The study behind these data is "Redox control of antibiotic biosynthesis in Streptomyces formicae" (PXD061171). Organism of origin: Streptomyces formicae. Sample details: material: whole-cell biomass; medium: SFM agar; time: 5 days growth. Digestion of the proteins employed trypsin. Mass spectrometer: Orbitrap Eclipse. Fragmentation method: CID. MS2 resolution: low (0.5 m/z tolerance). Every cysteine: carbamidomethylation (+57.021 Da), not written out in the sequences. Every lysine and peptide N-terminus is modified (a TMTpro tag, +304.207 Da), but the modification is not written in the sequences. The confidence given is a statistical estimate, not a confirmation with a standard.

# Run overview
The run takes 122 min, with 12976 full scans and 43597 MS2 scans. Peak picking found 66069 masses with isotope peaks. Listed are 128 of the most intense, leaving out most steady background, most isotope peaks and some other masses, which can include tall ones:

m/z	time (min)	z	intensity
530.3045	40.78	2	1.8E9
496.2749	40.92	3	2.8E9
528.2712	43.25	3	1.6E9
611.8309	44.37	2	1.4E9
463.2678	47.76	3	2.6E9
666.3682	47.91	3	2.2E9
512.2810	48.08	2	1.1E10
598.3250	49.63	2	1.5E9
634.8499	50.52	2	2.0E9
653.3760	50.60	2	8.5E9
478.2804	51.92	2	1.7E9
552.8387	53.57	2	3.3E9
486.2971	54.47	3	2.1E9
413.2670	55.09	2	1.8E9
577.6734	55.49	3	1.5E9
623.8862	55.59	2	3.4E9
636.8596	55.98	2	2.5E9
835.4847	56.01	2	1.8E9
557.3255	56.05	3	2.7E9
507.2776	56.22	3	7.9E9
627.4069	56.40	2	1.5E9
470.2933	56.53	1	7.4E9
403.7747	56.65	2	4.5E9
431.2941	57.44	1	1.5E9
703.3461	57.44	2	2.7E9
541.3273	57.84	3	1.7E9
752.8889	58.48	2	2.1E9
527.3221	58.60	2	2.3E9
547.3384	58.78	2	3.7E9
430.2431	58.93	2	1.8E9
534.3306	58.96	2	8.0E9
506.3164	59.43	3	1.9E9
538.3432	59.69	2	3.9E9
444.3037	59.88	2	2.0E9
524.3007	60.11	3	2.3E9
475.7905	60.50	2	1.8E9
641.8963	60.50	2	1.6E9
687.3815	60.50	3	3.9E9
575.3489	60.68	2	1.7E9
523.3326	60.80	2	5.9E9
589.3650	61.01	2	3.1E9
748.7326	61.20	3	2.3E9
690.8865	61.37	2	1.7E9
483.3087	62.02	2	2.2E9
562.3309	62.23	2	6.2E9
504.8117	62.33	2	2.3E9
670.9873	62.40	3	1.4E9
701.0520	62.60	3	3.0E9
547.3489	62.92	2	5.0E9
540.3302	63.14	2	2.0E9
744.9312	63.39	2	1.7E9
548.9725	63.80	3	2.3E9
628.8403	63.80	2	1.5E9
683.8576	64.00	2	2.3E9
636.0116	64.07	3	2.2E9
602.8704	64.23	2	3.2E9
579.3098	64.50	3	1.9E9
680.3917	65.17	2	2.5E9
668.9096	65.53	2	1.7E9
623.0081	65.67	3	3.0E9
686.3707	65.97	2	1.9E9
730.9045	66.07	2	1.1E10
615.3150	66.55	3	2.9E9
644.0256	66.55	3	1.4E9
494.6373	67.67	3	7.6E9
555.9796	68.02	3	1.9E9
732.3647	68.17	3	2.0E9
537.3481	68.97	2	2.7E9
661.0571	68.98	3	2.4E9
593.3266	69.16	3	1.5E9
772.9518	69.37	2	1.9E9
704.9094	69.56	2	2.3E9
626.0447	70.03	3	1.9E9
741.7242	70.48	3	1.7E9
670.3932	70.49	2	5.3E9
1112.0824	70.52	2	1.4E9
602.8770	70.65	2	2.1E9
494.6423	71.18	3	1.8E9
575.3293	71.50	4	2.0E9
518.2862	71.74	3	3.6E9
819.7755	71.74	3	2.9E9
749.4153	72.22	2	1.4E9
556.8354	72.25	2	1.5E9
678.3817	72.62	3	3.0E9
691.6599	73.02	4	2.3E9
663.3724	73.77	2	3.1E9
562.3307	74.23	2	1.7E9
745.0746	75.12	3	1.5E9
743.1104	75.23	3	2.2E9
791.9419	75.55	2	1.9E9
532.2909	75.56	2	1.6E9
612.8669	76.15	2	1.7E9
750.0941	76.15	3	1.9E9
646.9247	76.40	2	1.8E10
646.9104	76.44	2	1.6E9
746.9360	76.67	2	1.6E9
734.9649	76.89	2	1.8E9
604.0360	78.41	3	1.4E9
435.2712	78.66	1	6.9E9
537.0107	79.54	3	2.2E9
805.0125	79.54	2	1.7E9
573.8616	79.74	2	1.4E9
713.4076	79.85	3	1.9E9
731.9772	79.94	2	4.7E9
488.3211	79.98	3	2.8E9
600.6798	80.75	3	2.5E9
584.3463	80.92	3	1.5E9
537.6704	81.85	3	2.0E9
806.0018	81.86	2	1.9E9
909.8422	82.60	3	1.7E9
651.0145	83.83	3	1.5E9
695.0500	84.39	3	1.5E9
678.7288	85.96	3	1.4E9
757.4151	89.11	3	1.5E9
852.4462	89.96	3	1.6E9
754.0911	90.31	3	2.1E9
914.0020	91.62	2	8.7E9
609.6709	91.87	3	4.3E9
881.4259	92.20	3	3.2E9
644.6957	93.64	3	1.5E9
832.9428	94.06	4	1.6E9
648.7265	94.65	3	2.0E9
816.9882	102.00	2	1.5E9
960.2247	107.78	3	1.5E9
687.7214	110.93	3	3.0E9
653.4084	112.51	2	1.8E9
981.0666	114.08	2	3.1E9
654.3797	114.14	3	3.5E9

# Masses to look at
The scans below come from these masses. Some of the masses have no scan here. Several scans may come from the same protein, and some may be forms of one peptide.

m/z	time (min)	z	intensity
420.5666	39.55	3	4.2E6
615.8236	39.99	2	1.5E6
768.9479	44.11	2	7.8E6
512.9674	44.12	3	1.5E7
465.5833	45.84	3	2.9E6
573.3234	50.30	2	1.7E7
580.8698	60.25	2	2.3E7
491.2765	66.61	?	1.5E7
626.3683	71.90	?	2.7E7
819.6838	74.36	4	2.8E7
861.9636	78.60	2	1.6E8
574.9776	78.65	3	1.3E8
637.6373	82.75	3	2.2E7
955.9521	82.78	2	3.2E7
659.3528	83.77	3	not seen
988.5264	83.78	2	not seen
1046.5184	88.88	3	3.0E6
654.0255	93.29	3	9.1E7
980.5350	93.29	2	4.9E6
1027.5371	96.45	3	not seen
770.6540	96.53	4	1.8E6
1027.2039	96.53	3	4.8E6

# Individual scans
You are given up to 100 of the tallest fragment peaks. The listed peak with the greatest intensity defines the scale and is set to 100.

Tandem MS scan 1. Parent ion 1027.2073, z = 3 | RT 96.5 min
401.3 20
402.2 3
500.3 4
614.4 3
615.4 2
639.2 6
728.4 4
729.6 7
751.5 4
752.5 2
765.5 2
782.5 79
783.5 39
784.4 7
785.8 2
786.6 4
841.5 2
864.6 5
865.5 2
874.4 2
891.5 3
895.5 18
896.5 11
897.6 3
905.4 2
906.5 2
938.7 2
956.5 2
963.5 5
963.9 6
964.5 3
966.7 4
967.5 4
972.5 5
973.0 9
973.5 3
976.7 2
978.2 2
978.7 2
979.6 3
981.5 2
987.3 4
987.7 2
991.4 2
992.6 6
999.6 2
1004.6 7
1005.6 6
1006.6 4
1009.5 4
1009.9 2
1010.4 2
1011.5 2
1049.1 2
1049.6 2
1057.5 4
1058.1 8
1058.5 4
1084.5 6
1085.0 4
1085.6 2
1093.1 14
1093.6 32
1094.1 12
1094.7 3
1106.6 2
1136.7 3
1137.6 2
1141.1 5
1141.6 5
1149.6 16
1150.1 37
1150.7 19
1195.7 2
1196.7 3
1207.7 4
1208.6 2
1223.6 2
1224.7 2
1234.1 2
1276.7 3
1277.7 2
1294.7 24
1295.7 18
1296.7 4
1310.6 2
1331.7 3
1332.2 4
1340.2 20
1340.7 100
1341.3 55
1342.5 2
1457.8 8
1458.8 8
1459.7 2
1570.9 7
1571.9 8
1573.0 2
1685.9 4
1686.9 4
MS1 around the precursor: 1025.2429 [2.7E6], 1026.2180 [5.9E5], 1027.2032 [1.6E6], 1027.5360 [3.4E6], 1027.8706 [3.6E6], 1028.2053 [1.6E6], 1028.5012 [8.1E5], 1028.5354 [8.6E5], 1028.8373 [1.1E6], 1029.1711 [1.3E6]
Proposed sequence: AEFVLDDTVYLDGNSLGALPANVPER
Estimated probability: 0.90
Fragment ions: 401.3 -> y3+ | 402.2 -> y3+ 13C | 500.3 -> y4+ | 614.4 -> y5+ | 615.4 -> y5+ 13C | 751.5 -> b4+ | 752.5 -> b4+ 13C | 782.5 -> y7+ | 783.5 -> y7+ 13C | 864.6 -> b5+ | 865.5 -> b5+ 13C | 895.5 -> y8+ | 896.5 -> y8+ 13C | 966.7 -> y9+ | 973.0 -> b15++ | 979.6 -> b6+ | 1057.5 -> b17++ | 1093.1 -> b18++ | 1136.7 -> y11+ | 1137.6 -> y11+ 13C | 1149.6 -> b19++ | 1195.7 -> b8+ | 1223.6 -> y12+ | 1276.7 -> b9-H2O+ | 1277.7 -> b9-H2O+ 13C | 1294.7 -> b9+ | 1295.7 -> b9+ 13C | 1340.2 -> b23++ | 1457.8 -> b10+ | 1458.8 -> b10+ 13C | 1570.9 -> b11+ | 1571.9 -> b11+ 13C | 1685.9 -> b12+ | 1686.9 -> b12+ 13C

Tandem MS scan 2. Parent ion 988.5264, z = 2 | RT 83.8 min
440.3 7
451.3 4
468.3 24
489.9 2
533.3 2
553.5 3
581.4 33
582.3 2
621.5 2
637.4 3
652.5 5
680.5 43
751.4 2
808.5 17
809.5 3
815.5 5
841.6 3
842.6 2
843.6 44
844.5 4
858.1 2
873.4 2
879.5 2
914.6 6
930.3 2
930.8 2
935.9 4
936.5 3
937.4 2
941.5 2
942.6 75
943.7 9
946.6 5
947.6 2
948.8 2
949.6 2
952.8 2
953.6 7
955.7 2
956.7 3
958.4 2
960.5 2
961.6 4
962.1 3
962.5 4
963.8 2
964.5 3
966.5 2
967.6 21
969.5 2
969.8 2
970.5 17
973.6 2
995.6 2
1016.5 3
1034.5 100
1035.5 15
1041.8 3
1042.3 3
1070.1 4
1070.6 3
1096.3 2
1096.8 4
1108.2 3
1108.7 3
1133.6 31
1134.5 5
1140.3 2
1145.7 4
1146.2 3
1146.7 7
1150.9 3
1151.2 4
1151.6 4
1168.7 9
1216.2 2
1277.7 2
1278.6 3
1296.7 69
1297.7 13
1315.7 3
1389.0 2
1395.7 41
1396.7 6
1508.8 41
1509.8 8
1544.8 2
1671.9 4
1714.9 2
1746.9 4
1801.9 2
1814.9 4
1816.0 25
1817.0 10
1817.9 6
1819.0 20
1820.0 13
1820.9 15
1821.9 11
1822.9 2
Proposed sequence: YLVYVPEGSMTGISR
Estimated probability: 0.99
Fragment ions: 440.3 -> a1+ | 468.3 -> b1+ | 533.3 -> y5+ | 553.5 -> a2+ | 581.4 -> b2+ | 582.3 -> b2+ 13C | 652.5 -> a3+ | 680.5 -> b3+ | 751.4 -> y7+ | 808.5 -> y8+ | 809.5 -> y8+ 13C | 815.5 -> a4+ | 843.6 -> b4+ | 844.5 -> b4+ 13C | 914.6 -> a5+ | 942.6 -> b5+ | 943.7 -> b5+ 13C | 1016.5 -> y10-H2O+ | 1034.5 -> y10+ | 1035.5 -> y10+ 13C | 1133.6 -> y11+ | 1134.5 -> y11+ 13C | 1168.7 -> b7+ | 1278.6 -> y12-H2O+ | 1296.7 -> y12+ | 1297.7 -> y12+ 13C | 1395.7 -> y13+ | 1396.7 -> y13+ 13C | 1508.8 -> y14+ | 1509.8 -> y14+ 13C | 1544.8 -> b11+ | 1714.9 -> b13+ | 1801.9 -> b14+

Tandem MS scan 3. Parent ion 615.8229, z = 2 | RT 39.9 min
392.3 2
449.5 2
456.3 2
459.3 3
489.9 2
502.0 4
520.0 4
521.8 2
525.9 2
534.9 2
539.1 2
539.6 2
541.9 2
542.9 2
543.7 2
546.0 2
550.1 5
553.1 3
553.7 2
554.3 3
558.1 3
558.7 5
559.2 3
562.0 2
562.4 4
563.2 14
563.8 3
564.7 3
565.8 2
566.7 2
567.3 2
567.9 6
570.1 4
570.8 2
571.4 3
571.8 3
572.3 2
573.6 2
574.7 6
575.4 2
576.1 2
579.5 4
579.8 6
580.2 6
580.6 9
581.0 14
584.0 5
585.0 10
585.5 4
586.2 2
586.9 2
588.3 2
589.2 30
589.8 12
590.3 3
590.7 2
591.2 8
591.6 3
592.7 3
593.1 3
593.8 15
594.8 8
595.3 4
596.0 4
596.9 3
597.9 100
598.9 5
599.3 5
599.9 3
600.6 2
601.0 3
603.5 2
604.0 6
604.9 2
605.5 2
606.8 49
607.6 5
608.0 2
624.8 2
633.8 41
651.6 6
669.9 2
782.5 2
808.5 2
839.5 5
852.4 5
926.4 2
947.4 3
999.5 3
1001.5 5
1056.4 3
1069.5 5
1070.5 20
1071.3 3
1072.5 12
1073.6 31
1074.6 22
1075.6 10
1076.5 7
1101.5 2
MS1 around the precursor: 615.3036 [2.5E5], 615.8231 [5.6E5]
Proposed sequence: SGTGTGSFGR
Estimated probability: 0.90
Fragment ions: 589.2 -> b4-H2O+ | 606.8 -> p-H2O++ | 839.5 -> y9+ | 852.4 -> b7+ | 999.5 -> b8+ | 1056.4 -> b9+

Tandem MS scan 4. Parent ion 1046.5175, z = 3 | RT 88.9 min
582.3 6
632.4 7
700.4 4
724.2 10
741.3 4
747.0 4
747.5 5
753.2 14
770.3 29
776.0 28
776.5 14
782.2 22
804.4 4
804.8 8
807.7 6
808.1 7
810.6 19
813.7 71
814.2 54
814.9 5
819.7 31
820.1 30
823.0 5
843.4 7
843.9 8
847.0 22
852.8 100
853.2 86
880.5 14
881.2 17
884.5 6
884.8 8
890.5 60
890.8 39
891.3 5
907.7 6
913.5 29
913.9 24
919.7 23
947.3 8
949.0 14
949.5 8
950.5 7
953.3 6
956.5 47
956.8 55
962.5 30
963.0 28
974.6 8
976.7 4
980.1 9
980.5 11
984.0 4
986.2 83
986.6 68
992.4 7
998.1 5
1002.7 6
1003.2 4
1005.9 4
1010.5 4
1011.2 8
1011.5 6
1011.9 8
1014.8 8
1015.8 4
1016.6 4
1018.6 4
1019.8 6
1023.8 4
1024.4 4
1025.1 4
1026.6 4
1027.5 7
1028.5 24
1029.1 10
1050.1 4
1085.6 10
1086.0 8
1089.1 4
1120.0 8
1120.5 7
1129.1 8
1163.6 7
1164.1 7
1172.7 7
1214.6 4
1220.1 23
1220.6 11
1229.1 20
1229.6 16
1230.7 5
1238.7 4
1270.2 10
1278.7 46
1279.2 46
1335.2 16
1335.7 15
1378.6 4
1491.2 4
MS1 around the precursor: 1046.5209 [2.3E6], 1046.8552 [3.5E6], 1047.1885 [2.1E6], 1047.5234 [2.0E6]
Proposed sequence: not identified

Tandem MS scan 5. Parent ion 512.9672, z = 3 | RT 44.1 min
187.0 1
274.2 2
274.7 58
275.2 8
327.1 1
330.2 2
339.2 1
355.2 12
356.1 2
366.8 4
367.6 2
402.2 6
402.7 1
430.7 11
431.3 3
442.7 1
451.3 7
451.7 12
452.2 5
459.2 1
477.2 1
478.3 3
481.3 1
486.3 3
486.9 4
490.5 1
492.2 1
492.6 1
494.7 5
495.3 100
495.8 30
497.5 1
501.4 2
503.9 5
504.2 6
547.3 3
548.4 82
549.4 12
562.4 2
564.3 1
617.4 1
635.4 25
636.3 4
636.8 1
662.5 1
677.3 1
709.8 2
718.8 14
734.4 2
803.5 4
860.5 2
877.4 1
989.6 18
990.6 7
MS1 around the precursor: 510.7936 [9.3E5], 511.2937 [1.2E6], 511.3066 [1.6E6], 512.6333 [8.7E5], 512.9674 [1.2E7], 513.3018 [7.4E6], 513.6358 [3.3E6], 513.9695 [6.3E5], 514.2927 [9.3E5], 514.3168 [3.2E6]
Proposed sequence: TASAPAGEPK
Estimated probability: 0.99
Fragment ions: 274.7 -> y2++ | 366.8 -> b5++ | 430.7 -> b7++ | 451.3 -> y1+ | 451.7 -> y6++ | 486.3 -> b8-H2O++ | 495.3 -> b8++ | 548.4 -> y2+ | 549.4 -> y2+ 13C | 635.4 -> b4+ | 636.3 -> b4+ 13C | 803.5 -> b6+ | 860.5 -> b7+ | 989.6 -> b8+ | 990.6 -> b8+ 13C

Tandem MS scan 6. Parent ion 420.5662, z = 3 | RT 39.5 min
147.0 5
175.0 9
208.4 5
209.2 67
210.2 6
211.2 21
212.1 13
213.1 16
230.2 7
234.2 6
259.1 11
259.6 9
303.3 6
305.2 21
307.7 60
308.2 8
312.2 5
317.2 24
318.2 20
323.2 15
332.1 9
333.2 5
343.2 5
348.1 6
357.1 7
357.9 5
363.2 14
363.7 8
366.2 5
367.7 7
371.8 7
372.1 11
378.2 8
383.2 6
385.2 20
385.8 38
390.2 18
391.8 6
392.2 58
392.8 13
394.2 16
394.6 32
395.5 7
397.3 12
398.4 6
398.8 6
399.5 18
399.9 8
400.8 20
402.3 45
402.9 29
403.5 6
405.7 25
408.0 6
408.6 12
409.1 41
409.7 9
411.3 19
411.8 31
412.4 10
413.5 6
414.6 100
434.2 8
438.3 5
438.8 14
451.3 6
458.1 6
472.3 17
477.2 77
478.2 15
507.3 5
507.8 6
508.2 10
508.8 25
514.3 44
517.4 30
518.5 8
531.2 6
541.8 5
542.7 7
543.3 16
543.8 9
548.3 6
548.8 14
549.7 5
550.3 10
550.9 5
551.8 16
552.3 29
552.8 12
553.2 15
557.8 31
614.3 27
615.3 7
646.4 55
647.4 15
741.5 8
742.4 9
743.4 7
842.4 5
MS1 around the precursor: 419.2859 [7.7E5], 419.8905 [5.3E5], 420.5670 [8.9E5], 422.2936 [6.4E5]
Proposed sequence: LVEHCAAR
Estimated probability: 0.99
Fragment ions: 175.0 -> y1+ | 307.7 -> y5++ | 317.2 -> y3+ | 372.1 -> y6++ | 392.2 -> b4++ | 414.6 -> p-H2O+++ | 472.3 -> b5++ | 477.2 -> y4+ | 478.2 -> y4+ 13C | 507.8 -> b6++ | 517.4 -> b2+ | 518.5 -> b2+ 13C | 543.3 -> b7++ | 614.3 -> y5+ | 615.3 -> y5+ 13C | 646.4 -> b3+ | 647.4 -> b3+ 13C | 842.4 -> y7+

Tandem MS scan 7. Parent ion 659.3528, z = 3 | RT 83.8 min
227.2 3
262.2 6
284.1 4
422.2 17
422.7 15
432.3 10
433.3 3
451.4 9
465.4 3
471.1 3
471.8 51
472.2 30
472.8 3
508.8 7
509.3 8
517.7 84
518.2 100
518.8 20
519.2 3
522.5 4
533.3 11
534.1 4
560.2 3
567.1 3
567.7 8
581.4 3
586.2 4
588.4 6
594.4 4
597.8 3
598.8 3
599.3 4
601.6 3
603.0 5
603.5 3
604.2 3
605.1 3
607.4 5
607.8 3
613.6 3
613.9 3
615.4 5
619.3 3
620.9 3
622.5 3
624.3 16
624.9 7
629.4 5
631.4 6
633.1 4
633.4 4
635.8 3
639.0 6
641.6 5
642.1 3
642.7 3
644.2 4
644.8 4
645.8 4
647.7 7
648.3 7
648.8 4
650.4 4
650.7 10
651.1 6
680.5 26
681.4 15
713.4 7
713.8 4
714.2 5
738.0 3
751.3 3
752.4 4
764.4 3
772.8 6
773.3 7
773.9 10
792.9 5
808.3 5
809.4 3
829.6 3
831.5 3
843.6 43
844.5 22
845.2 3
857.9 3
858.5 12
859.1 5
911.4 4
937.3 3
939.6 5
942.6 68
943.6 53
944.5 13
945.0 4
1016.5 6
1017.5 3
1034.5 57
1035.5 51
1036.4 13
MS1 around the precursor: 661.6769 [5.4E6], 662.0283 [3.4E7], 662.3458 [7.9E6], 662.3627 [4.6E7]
Same neutral mass as scan 2, at another charge and at about the same time. Shared peaks include that scan's b2+, b3+, b4+, b5+, y5+, y7+, y8+ and y10+.
Proposed sequence: YLVYVPEGSMTGISR
Estimated probability: 0.99
Fragment ions: 262.2 -> y2+ | 422.2 -> b4++ | 432.3 -> y4+ | 433.3 -> y4+ 13C | 471.8 -> b5++ | 518.2 -> y10++ | 533.3 -> y5+ | 534.1 -> y5+ 13C | 567.7 -> y11++ | 581.4 -> b2+ | 680.5 -> b3+ | 681.4 -> b3+ 13C | 751.3 -> y7+ | 808.3 -> y8+ | 809.4 -> y8+ 13C | 843.6 -> b4+ | 844.5 -> b4+ 13C | 942.6 -> b5+ | 1034.5 -> y10+

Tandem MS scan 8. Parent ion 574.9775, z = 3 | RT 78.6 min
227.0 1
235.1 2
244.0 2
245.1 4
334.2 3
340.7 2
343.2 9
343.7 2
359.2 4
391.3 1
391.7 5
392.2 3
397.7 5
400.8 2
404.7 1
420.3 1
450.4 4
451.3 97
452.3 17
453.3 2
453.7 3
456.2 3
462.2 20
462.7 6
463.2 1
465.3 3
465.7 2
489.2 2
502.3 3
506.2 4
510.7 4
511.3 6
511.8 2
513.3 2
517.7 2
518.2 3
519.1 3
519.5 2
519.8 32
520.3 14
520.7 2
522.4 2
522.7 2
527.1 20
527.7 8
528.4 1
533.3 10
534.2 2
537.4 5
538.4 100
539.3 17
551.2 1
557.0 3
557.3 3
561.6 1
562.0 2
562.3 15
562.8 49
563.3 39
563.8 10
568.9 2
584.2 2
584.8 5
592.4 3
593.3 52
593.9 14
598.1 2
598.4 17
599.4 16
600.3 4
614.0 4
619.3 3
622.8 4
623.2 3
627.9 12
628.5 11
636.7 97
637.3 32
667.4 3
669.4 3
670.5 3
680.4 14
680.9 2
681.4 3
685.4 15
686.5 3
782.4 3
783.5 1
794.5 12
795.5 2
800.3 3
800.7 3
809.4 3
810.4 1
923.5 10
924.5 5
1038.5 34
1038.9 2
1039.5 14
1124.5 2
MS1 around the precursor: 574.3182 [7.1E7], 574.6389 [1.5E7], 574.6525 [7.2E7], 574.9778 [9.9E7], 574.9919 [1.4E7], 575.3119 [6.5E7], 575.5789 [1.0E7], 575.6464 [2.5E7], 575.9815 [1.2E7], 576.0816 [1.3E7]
Proposed sequence: DIFNEDFSK
Estimated probability: 0.99
Fragment ions: 343.2 -> y3++ | 397.7 -> b4++ | 400.8 -> y4++ | 451.3 -> y1+ | 452.3 -> y1+ 13C | 462.2 -> b5++ | 465.3 -> y5++ | 519.8 -> b6++ | 533.3 -> b2+ | 534.2 -> b2+ 13C | 538.4 -> y2+ | 539.3 -> y2+ 13C | 593.3 -> b7++ | 627.9 -> b8-H2O++ | 636.7 -> b8++ | 667.4 -> y3-H2O+ | 680.4 -> b3+ | 685.4 -> y3+ | 686.5 -> y3+ 13C | 782.4 -> y4-H2O+ | 783.5 -> y4-H2O+ 13C | 794.5 -> b4+ | 795.5 -> b4+ 13C | 923.5 -> b5+ | 924.5 -> b5+ 13C | 1038.5 -> b6+

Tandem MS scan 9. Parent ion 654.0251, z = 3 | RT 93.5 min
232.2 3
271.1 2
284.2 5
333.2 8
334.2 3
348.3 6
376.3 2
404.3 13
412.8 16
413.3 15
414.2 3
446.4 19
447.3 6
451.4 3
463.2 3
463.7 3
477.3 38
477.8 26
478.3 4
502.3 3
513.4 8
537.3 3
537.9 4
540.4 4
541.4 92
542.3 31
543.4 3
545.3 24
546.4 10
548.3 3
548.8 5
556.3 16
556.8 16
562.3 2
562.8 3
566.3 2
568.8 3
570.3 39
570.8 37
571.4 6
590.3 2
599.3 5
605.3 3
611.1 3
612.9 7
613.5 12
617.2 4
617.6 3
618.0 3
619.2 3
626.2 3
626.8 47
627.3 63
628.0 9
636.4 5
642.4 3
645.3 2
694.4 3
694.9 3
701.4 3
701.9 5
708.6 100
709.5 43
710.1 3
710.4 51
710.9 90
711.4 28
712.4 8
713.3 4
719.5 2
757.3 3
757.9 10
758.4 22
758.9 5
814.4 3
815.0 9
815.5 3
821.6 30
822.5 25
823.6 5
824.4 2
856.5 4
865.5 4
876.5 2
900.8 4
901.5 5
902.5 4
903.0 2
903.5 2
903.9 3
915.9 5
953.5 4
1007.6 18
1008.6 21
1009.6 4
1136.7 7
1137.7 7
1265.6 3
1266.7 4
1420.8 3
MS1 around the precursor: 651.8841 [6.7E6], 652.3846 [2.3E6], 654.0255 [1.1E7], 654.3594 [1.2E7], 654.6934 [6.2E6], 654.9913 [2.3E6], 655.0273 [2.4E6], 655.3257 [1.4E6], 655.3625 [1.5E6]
Proposed sequence: VHPGEEWLYVLTGR
Estimated probability: 0.99
Fragment ions: 232.2 -> y2+ | 333.2 -> y3+ | 404.3 -> b1+ | 412.8 -> b5++ | 446.4 -> y4+ | 447.3 -> y4+ 13C | 477.3 -> b6++ | 513.4 -> a2+ | 541.4 -> b2+ | 542.3 -> b2+ 13C | 545.3 -> y5+ | 546.4 -> y5+ 13C | 570.3 -> b7++ | 627.3 -> b8++ | 708.6 -> y6+ or b9++ | 710.4 -> y12++ | 757.9 -> b10++ | 821.6 -> y7+ | 953.5 -> b6+ | 1007.6 -> y8+ | 1136.7 -> y9+

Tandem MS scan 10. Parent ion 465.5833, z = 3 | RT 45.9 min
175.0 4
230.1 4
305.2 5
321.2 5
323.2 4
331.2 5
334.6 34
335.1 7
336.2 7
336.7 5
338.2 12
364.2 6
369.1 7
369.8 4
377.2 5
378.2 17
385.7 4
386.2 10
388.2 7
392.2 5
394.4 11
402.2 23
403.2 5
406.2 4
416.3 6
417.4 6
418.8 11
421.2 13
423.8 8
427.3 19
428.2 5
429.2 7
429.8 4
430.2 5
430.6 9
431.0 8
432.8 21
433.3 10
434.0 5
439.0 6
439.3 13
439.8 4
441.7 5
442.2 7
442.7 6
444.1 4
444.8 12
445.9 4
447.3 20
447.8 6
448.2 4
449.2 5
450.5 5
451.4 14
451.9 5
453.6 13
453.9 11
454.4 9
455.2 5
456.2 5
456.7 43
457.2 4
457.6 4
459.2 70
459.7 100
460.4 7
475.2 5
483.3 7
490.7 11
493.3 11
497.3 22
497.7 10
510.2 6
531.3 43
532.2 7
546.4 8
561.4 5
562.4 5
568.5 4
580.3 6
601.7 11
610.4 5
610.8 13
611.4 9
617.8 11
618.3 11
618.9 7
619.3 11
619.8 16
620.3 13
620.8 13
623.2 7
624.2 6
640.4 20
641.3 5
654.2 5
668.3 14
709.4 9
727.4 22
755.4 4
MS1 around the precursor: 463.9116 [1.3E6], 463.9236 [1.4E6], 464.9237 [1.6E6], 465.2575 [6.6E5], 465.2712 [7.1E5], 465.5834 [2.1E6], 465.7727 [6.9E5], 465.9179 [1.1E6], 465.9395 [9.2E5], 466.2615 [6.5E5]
Proposed sequence: STFSHELNR
Estimated probability: 0.99
Fragment ions: 175.0 -> y1+ | 334.6 -> y5++ | 378.2 -> y6++ | 392.2 -> b1+ | 402.2 -> y3+ | 403.2 -> y3+ 13C | 423.8 -> b5-H2O++ | 432.8 -> b5++ | 459.7 -> p-H2O+++ | 493.3 -> b2+ | 497.3 -> b6++ | 531.3 -> y4+ | 532.2 -> y4+ 13C | 610.8 -> b8++ | 640.4 -> b3+ | 641.3 -> b3+ 13C | 668.3 -> y5+ | 709.4 -> b4-H2O+ | 727.4 -> b4+ | 755.4 -> y6+

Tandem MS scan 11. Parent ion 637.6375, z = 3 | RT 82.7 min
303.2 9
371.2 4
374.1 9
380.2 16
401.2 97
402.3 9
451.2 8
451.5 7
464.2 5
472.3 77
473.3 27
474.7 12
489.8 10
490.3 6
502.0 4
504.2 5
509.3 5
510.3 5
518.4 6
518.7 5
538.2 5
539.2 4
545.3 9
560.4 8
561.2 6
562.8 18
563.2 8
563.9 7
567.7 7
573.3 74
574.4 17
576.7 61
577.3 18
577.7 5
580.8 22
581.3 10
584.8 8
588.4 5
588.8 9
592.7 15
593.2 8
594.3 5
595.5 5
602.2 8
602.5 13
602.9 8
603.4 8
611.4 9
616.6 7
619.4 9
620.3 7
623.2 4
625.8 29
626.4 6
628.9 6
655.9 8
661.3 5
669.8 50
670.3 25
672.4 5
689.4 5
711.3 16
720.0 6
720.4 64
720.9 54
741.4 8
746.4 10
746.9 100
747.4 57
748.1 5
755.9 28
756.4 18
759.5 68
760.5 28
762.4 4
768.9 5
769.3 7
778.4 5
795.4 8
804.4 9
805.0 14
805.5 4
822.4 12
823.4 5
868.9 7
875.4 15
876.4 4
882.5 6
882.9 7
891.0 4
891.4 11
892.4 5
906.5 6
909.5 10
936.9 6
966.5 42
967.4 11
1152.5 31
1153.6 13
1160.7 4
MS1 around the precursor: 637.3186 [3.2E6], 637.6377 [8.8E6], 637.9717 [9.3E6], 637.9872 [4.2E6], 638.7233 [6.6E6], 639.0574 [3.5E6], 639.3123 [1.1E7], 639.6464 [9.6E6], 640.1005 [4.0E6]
Proposed sequence: SWDESGWWTAPER
Estimated probability: 0.99
Fragment ions: 380.2 -> y6++ | 401.2 -> y3+ | 402.3 -> y3+ 13C | 472.3 -> y4+ | 474.7 -> b6-H2O++ | 502.0 -> y8++ | 545.3 -> y9++ | 560.4 -> b2-H2O+ | 573.3 -> y5+ | 574.4 -> y5+ 13C | 576.7 -> b7++ | 669.8 -> b8++ | 711.3 -> b9-H2O++ | 720.4 -> b9++ | 741.4 -> y6-H2O+ | 746.9 -> b10-H2O++ | 755.9 -> b10++ | 759.5 -> y6+ | 795.4 -> b11-H2O++ | 804.4 -> b4-H2O+ or b11++ | 822.4 -> b4+ | 823.4 -> b4+ 13C | 868.9 -> b12++ | 891.4 -> b5-H2O+ | 892.4 -> b5-H2O+ 13C | 909.5 -> b5+ | 966.5 -> b6+ | 967.4 -> b6+ 13C | 1152.5 -> b7+ | 1153.6 -> b7+ 13C

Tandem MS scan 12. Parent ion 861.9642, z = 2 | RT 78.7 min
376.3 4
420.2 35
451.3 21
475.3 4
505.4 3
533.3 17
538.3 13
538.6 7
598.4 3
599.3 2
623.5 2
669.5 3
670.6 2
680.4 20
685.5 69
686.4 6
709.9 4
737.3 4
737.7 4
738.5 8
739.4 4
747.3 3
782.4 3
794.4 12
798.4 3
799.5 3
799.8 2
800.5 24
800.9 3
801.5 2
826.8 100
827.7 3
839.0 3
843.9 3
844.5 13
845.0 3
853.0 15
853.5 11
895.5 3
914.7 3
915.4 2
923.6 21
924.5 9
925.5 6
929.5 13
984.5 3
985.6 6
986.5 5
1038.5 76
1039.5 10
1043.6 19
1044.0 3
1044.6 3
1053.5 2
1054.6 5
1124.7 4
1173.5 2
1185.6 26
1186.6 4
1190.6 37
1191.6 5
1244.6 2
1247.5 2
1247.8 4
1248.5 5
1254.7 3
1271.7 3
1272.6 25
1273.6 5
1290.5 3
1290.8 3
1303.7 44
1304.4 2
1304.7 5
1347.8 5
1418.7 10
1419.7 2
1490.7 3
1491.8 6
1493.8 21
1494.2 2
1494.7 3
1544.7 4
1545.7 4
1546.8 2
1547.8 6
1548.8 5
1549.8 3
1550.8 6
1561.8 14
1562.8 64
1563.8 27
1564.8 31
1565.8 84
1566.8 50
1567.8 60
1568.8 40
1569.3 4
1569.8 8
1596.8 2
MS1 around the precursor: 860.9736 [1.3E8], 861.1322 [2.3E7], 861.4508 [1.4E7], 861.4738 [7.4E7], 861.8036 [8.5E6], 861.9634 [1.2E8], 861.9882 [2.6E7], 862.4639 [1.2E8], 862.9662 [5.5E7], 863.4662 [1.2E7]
Same neutral mass as scan 8, in a different charge state and at about the same time. Shared peaks include scan 8's b2+, b3+, b4+, b5+, b6+, y1+, y2+ and y3+.
Proposed sequence: DIFNEDFSK
Estimated probability: 0.99
Fragment ions: 420.2 -> b1+ | 451.3 -> y1+ | 505.4 -> a2+ | 533.3 -> b2+ | 538.3 -> y2+ | 680.4 -> b3+ | 685.5 -> y3+ | 686.4 -> y3+ 13C | 782.4 -> y4-H2O+ | 794.4 -> b4+ | 800.5 -> y4+ | 853.0 -> p-H2O++ | 895.5 -> a5+ | 923.6 -> b5+ | 924.5 -> b5+ 13C | 929.5 -> y5+ | 1038.5 -> b6+ | 1039.5 -> b6+ 13C | 1043.6 -> y6+ | 1185.6 -> b7+ | 1186.6 -> b7+ 13C | 1190.6 -> y7+ | 1191.6 -> y7+ 13C | 1244.6 -> a8+ | 1254.7 -> b8-H2O+ | 1272.6 -> b8+ | 1273.6 -> b8+ 13C | 1303.7 -> y8+

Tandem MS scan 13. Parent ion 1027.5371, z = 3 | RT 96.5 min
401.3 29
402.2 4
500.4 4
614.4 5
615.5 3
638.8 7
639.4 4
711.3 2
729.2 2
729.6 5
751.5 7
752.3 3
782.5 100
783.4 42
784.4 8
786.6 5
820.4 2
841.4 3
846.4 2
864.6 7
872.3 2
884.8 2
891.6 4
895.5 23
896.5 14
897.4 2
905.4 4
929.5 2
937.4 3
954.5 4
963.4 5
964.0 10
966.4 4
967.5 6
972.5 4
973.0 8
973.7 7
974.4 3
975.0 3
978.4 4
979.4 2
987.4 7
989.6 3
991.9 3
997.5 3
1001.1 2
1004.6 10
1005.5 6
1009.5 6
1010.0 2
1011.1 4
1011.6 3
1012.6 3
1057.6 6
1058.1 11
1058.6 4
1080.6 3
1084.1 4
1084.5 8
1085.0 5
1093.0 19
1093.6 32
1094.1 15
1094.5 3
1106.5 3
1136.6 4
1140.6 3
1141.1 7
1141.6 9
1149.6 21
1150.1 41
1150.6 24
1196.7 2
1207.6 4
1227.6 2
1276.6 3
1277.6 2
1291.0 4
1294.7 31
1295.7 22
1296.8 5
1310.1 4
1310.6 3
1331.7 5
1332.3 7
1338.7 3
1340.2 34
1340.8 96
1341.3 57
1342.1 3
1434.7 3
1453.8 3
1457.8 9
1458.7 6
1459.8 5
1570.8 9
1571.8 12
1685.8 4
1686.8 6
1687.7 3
Proposed sequence: AEFVLDDTVYLDGNSLGALPANVPER isolated at M+1
Estimated probability: 0.75
Also possible: AEFVLDDTVYLDGN[Deamidated]SLGALPANVPER - 0.20
The extra dalton could be deamidation or an isotope peak.
Fragment ions under the best match: 401.3 -> y3+ | 402.2 -> y3+ 13C | 500.4 -> y4+ | 614.4 -> y5+ | 751.5 -> b4+ | 752.3 -> b4+ 13C | 782.5 -> y7+ | 783.4 -> y7+ 13C | 864.6 -> b5+ | 895.5 -> y8+ | 896.5 -> y8+ 13C | 964.0 -> b15-H2O++ or b15-NH3++ | 972.5 -> b15++ | 1057.6 -> b17++ | 1084.5 -> b18-H2O++ or b18-NH3++ | 1093.0 -> b18++ | 1136.6 -> y11+ | 1150.1 -> b19++ | 1276.6 -> b9-H2O+ | 1277.6 -> b9-H2O+ 13C | 1294.7 -> b9+ | 1295.7 -> b9+ 13C | 1340.2 -> b23++ | 1457.8 -> b10+ | 1458.7 -> b10+ 13C | 1570.8 -> b11+ | 1685.8 -> b12+

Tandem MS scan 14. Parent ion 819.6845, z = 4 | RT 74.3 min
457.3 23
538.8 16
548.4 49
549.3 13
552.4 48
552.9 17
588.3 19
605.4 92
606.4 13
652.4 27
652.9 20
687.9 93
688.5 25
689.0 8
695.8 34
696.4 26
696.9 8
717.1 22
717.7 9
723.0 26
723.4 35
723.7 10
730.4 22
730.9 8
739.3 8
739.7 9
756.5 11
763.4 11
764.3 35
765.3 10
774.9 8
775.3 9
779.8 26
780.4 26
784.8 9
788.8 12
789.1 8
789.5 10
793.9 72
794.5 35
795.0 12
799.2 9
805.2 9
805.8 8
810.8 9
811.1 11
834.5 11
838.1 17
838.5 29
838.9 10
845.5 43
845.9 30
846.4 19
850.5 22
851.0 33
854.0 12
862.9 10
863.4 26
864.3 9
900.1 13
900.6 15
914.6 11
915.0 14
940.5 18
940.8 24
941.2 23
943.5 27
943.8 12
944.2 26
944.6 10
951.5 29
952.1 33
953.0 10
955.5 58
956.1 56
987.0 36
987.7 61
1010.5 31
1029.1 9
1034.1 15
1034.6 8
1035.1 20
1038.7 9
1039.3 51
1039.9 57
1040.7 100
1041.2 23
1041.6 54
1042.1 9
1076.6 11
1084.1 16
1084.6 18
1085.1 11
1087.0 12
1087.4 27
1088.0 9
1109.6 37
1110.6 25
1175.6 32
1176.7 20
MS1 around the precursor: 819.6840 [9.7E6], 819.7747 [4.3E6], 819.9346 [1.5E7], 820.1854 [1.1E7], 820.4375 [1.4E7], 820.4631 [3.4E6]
Proposed sequence: not identified

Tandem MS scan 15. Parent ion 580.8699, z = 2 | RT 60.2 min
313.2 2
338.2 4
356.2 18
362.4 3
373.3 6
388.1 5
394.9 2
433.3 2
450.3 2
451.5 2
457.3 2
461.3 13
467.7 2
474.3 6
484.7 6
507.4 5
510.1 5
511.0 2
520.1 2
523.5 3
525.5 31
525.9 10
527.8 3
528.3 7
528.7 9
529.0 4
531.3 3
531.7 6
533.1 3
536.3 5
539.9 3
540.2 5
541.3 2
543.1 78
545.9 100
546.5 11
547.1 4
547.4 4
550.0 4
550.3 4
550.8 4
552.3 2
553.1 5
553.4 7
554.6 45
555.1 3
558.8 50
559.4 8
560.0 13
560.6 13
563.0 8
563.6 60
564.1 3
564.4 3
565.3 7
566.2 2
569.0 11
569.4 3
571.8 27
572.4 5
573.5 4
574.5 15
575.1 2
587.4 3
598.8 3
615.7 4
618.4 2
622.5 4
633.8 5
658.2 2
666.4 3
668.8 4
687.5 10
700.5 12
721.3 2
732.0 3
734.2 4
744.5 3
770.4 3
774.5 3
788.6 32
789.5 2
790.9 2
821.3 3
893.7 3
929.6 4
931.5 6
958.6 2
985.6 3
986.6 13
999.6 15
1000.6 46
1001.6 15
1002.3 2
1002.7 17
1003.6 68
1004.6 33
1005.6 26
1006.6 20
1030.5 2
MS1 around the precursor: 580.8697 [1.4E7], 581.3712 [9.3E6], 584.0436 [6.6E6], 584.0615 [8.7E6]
Proposed sequence: GVILTPTR
Estimated probability: 0.90
Fragment ions: 356.2 -> y3-NH3+ | 373.3 -> y3+ | 433.3 -> a2+ | 457.3 -> y4-NH3+ | 461.3 -> b2+ | 474.3 -> y4+ | 546.5 -> a3+ | 569.4 -> y5-H2O+ | 571.8 -> p-H2O++ | 574.5 -> b3+ | 587.4 -> y5+ | 687.5 -> b4+ | 700.5 -> y6+ | 788.6 -> b5+ | 789.5 -> b5+ 13C | 986.6 -> b7+

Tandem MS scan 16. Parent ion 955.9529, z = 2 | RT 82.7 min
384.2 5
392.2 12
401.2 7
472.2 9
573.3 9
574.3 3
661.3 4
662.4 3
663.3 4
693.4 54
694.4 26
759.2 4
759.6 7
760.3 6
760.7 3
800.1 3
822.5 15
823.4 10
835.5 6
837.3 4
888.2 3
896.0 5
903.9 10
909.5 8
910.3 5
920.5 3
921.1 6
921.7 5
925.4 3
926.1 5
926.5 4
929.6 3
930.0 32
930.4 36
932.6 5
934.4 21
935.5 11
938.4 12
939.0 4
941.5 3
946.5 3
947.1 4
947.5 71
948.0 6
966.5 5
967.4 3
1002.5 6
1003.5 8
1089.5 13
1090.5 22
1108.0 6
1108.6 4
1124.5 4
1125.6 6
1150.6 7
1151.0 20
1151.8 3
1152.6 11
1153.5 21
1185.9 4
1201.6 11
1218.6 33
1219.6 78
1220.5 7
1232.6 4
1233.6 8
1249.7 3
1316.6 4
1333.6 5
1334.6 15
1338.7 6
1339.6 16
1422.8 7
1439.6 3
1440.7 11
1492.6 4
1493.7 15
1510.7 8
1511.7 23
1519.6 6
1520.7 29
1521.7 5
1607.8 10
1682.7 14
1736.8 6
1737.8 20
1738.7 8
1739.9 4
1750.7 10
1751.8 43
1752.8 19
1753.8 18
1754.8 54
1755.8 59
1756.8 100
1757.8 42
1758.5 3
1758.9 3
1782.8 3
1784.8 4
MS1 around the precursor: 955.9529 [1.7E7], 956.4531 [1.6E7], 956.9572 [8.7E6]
The same neutral mass as scan 11, at another charge and at about the same time. The peaks in common include scan 11's b4+, b5+, b6+, b7+, y3+, y4+, y5+ and y6+.
Proposed sequence: SWDESGWWTAPER
Estimated probability: 0.99
Fragment ions: 384.2 -> y3-NH3+ | 392.2 -> b1+ | 401.2 -> y3+ | 472.2 -> y4+ | 573.3 -> y5+ | 574.3 -> y5+ 13C | 693.4 -> b3+ | 694.4 -> b3+ 13C | 759.6 -> y6+ | 822.5 -> b4+ | 823.4 -> b4+ 13C | 909.5 -> b5+ | 910.3 -> b5+ 13C | 938.4 -> a6+ | 947.1 -> p-H2O++ | 966.5 -> b6+ | 967.4 -> b6+ 13C | 1002.5 -> y8+ | 1089.5 -> y9+ | 1124.5 -> a7+ | 1152.6 -> b7+ | 1201.6 -> y10-NH3+ | 1218.6 -> y10+ | 1316.6 -> y11-NH3+ | 1333.6 -> y11+ | 1338.7 -> b8+ | 1439.6 -> b9+ | 1492.6 -> b10-H2O+ | 1510.7 -> b10+ | 1519.6 -> y12+ | 1607.8 -> b11+ | 1736.8 -> b12+

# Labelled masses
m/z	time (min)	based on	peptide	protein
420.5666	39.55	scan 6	LVEHCAAR	Signal transduction response regulator (A0A291Q709)
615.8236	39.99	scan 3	SGTGTGSFGR	Putative ATP-dependent RNA helicase (A0A291QAR1)
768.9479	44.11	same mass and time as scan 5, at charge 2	TASAPAGEPK	Ribonuclease E (A0A291Q8D8)
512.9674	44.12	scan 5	TASAPAGEPK	Ribonuclease E (A0A291Q8D8)
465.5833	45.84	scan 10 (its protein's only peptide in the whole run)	STFSHELNR	Uncharacterized protein (A0A291QII4) (rests on one peptide)
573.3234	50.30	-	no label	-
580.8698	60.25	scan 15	GVILTPTR	Putative ATP-dependent RNA helicase (A0A291QAR1)
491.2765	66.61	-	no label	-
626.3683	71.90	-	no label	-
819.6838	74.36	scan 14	no label	-
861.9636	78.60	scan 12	DIFNEDFSK	Ribonuclease E (A0A291Q8D8)
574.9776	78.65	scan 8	DIFNEDFSK	Ribonuclease E (A0A291Q8D8)
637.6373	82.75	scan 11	SWDESGWWTAPER	kynU
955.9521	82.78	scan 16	SWDESGWWTAPER	kynU
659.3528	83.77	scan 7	YLVYVPEGSMTGISR	Ribonuclease E (A0A291Q8D8)
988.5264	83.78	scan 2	YLVYVPEGSMTGISR	Ribonuclease E (A0A291Q8D8)
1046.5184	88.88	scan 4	no label	-
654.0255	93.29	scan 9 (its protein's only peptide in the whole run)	VHPGEEWLYVLTGR	Putative DNA-binding protein (A0A291QKD8) (rests on one peptide)
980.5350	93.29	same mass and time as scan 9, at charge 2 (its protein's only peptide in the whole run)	VHPGEEWLYVLTGR	Putative DNA-binding protein (A0A291QKD8) (rests on one peptide)
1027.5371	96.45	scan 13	AEFVLDDTVYLDGNSLGALPANVPER isolated at M+1 (uncertain)	kynU
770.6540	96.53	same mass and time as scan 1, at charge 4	AEFVLDDTVYLDGNSLGALPANVPER	kynU
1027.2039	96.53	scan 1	AEFVLDDTVYLDGNSLGALPANVPER	kynU

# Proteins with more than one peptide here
- Scans 1, 11, 13 and 16: 2 peptides of Kynureninase (kynU, A0A291QCQ2). These scans cover residues 26-51 and 67-79 of its 414 residues.
- Scans 2, 5, 7, 8 and 12: 3 peptides of Ribonuclease E (KY5_2715c, A0A291Q8D8). These scans cover residues 200-209, 669-683 and 763-771 of its 1325 residues.
- Scans 3 and 15: 2 peptides of Putative ATP-dependent RNA helicase (KY5_3872c, A0A291QAR1). These scans cover residues 145-152 and 740-749 of its 760 residues.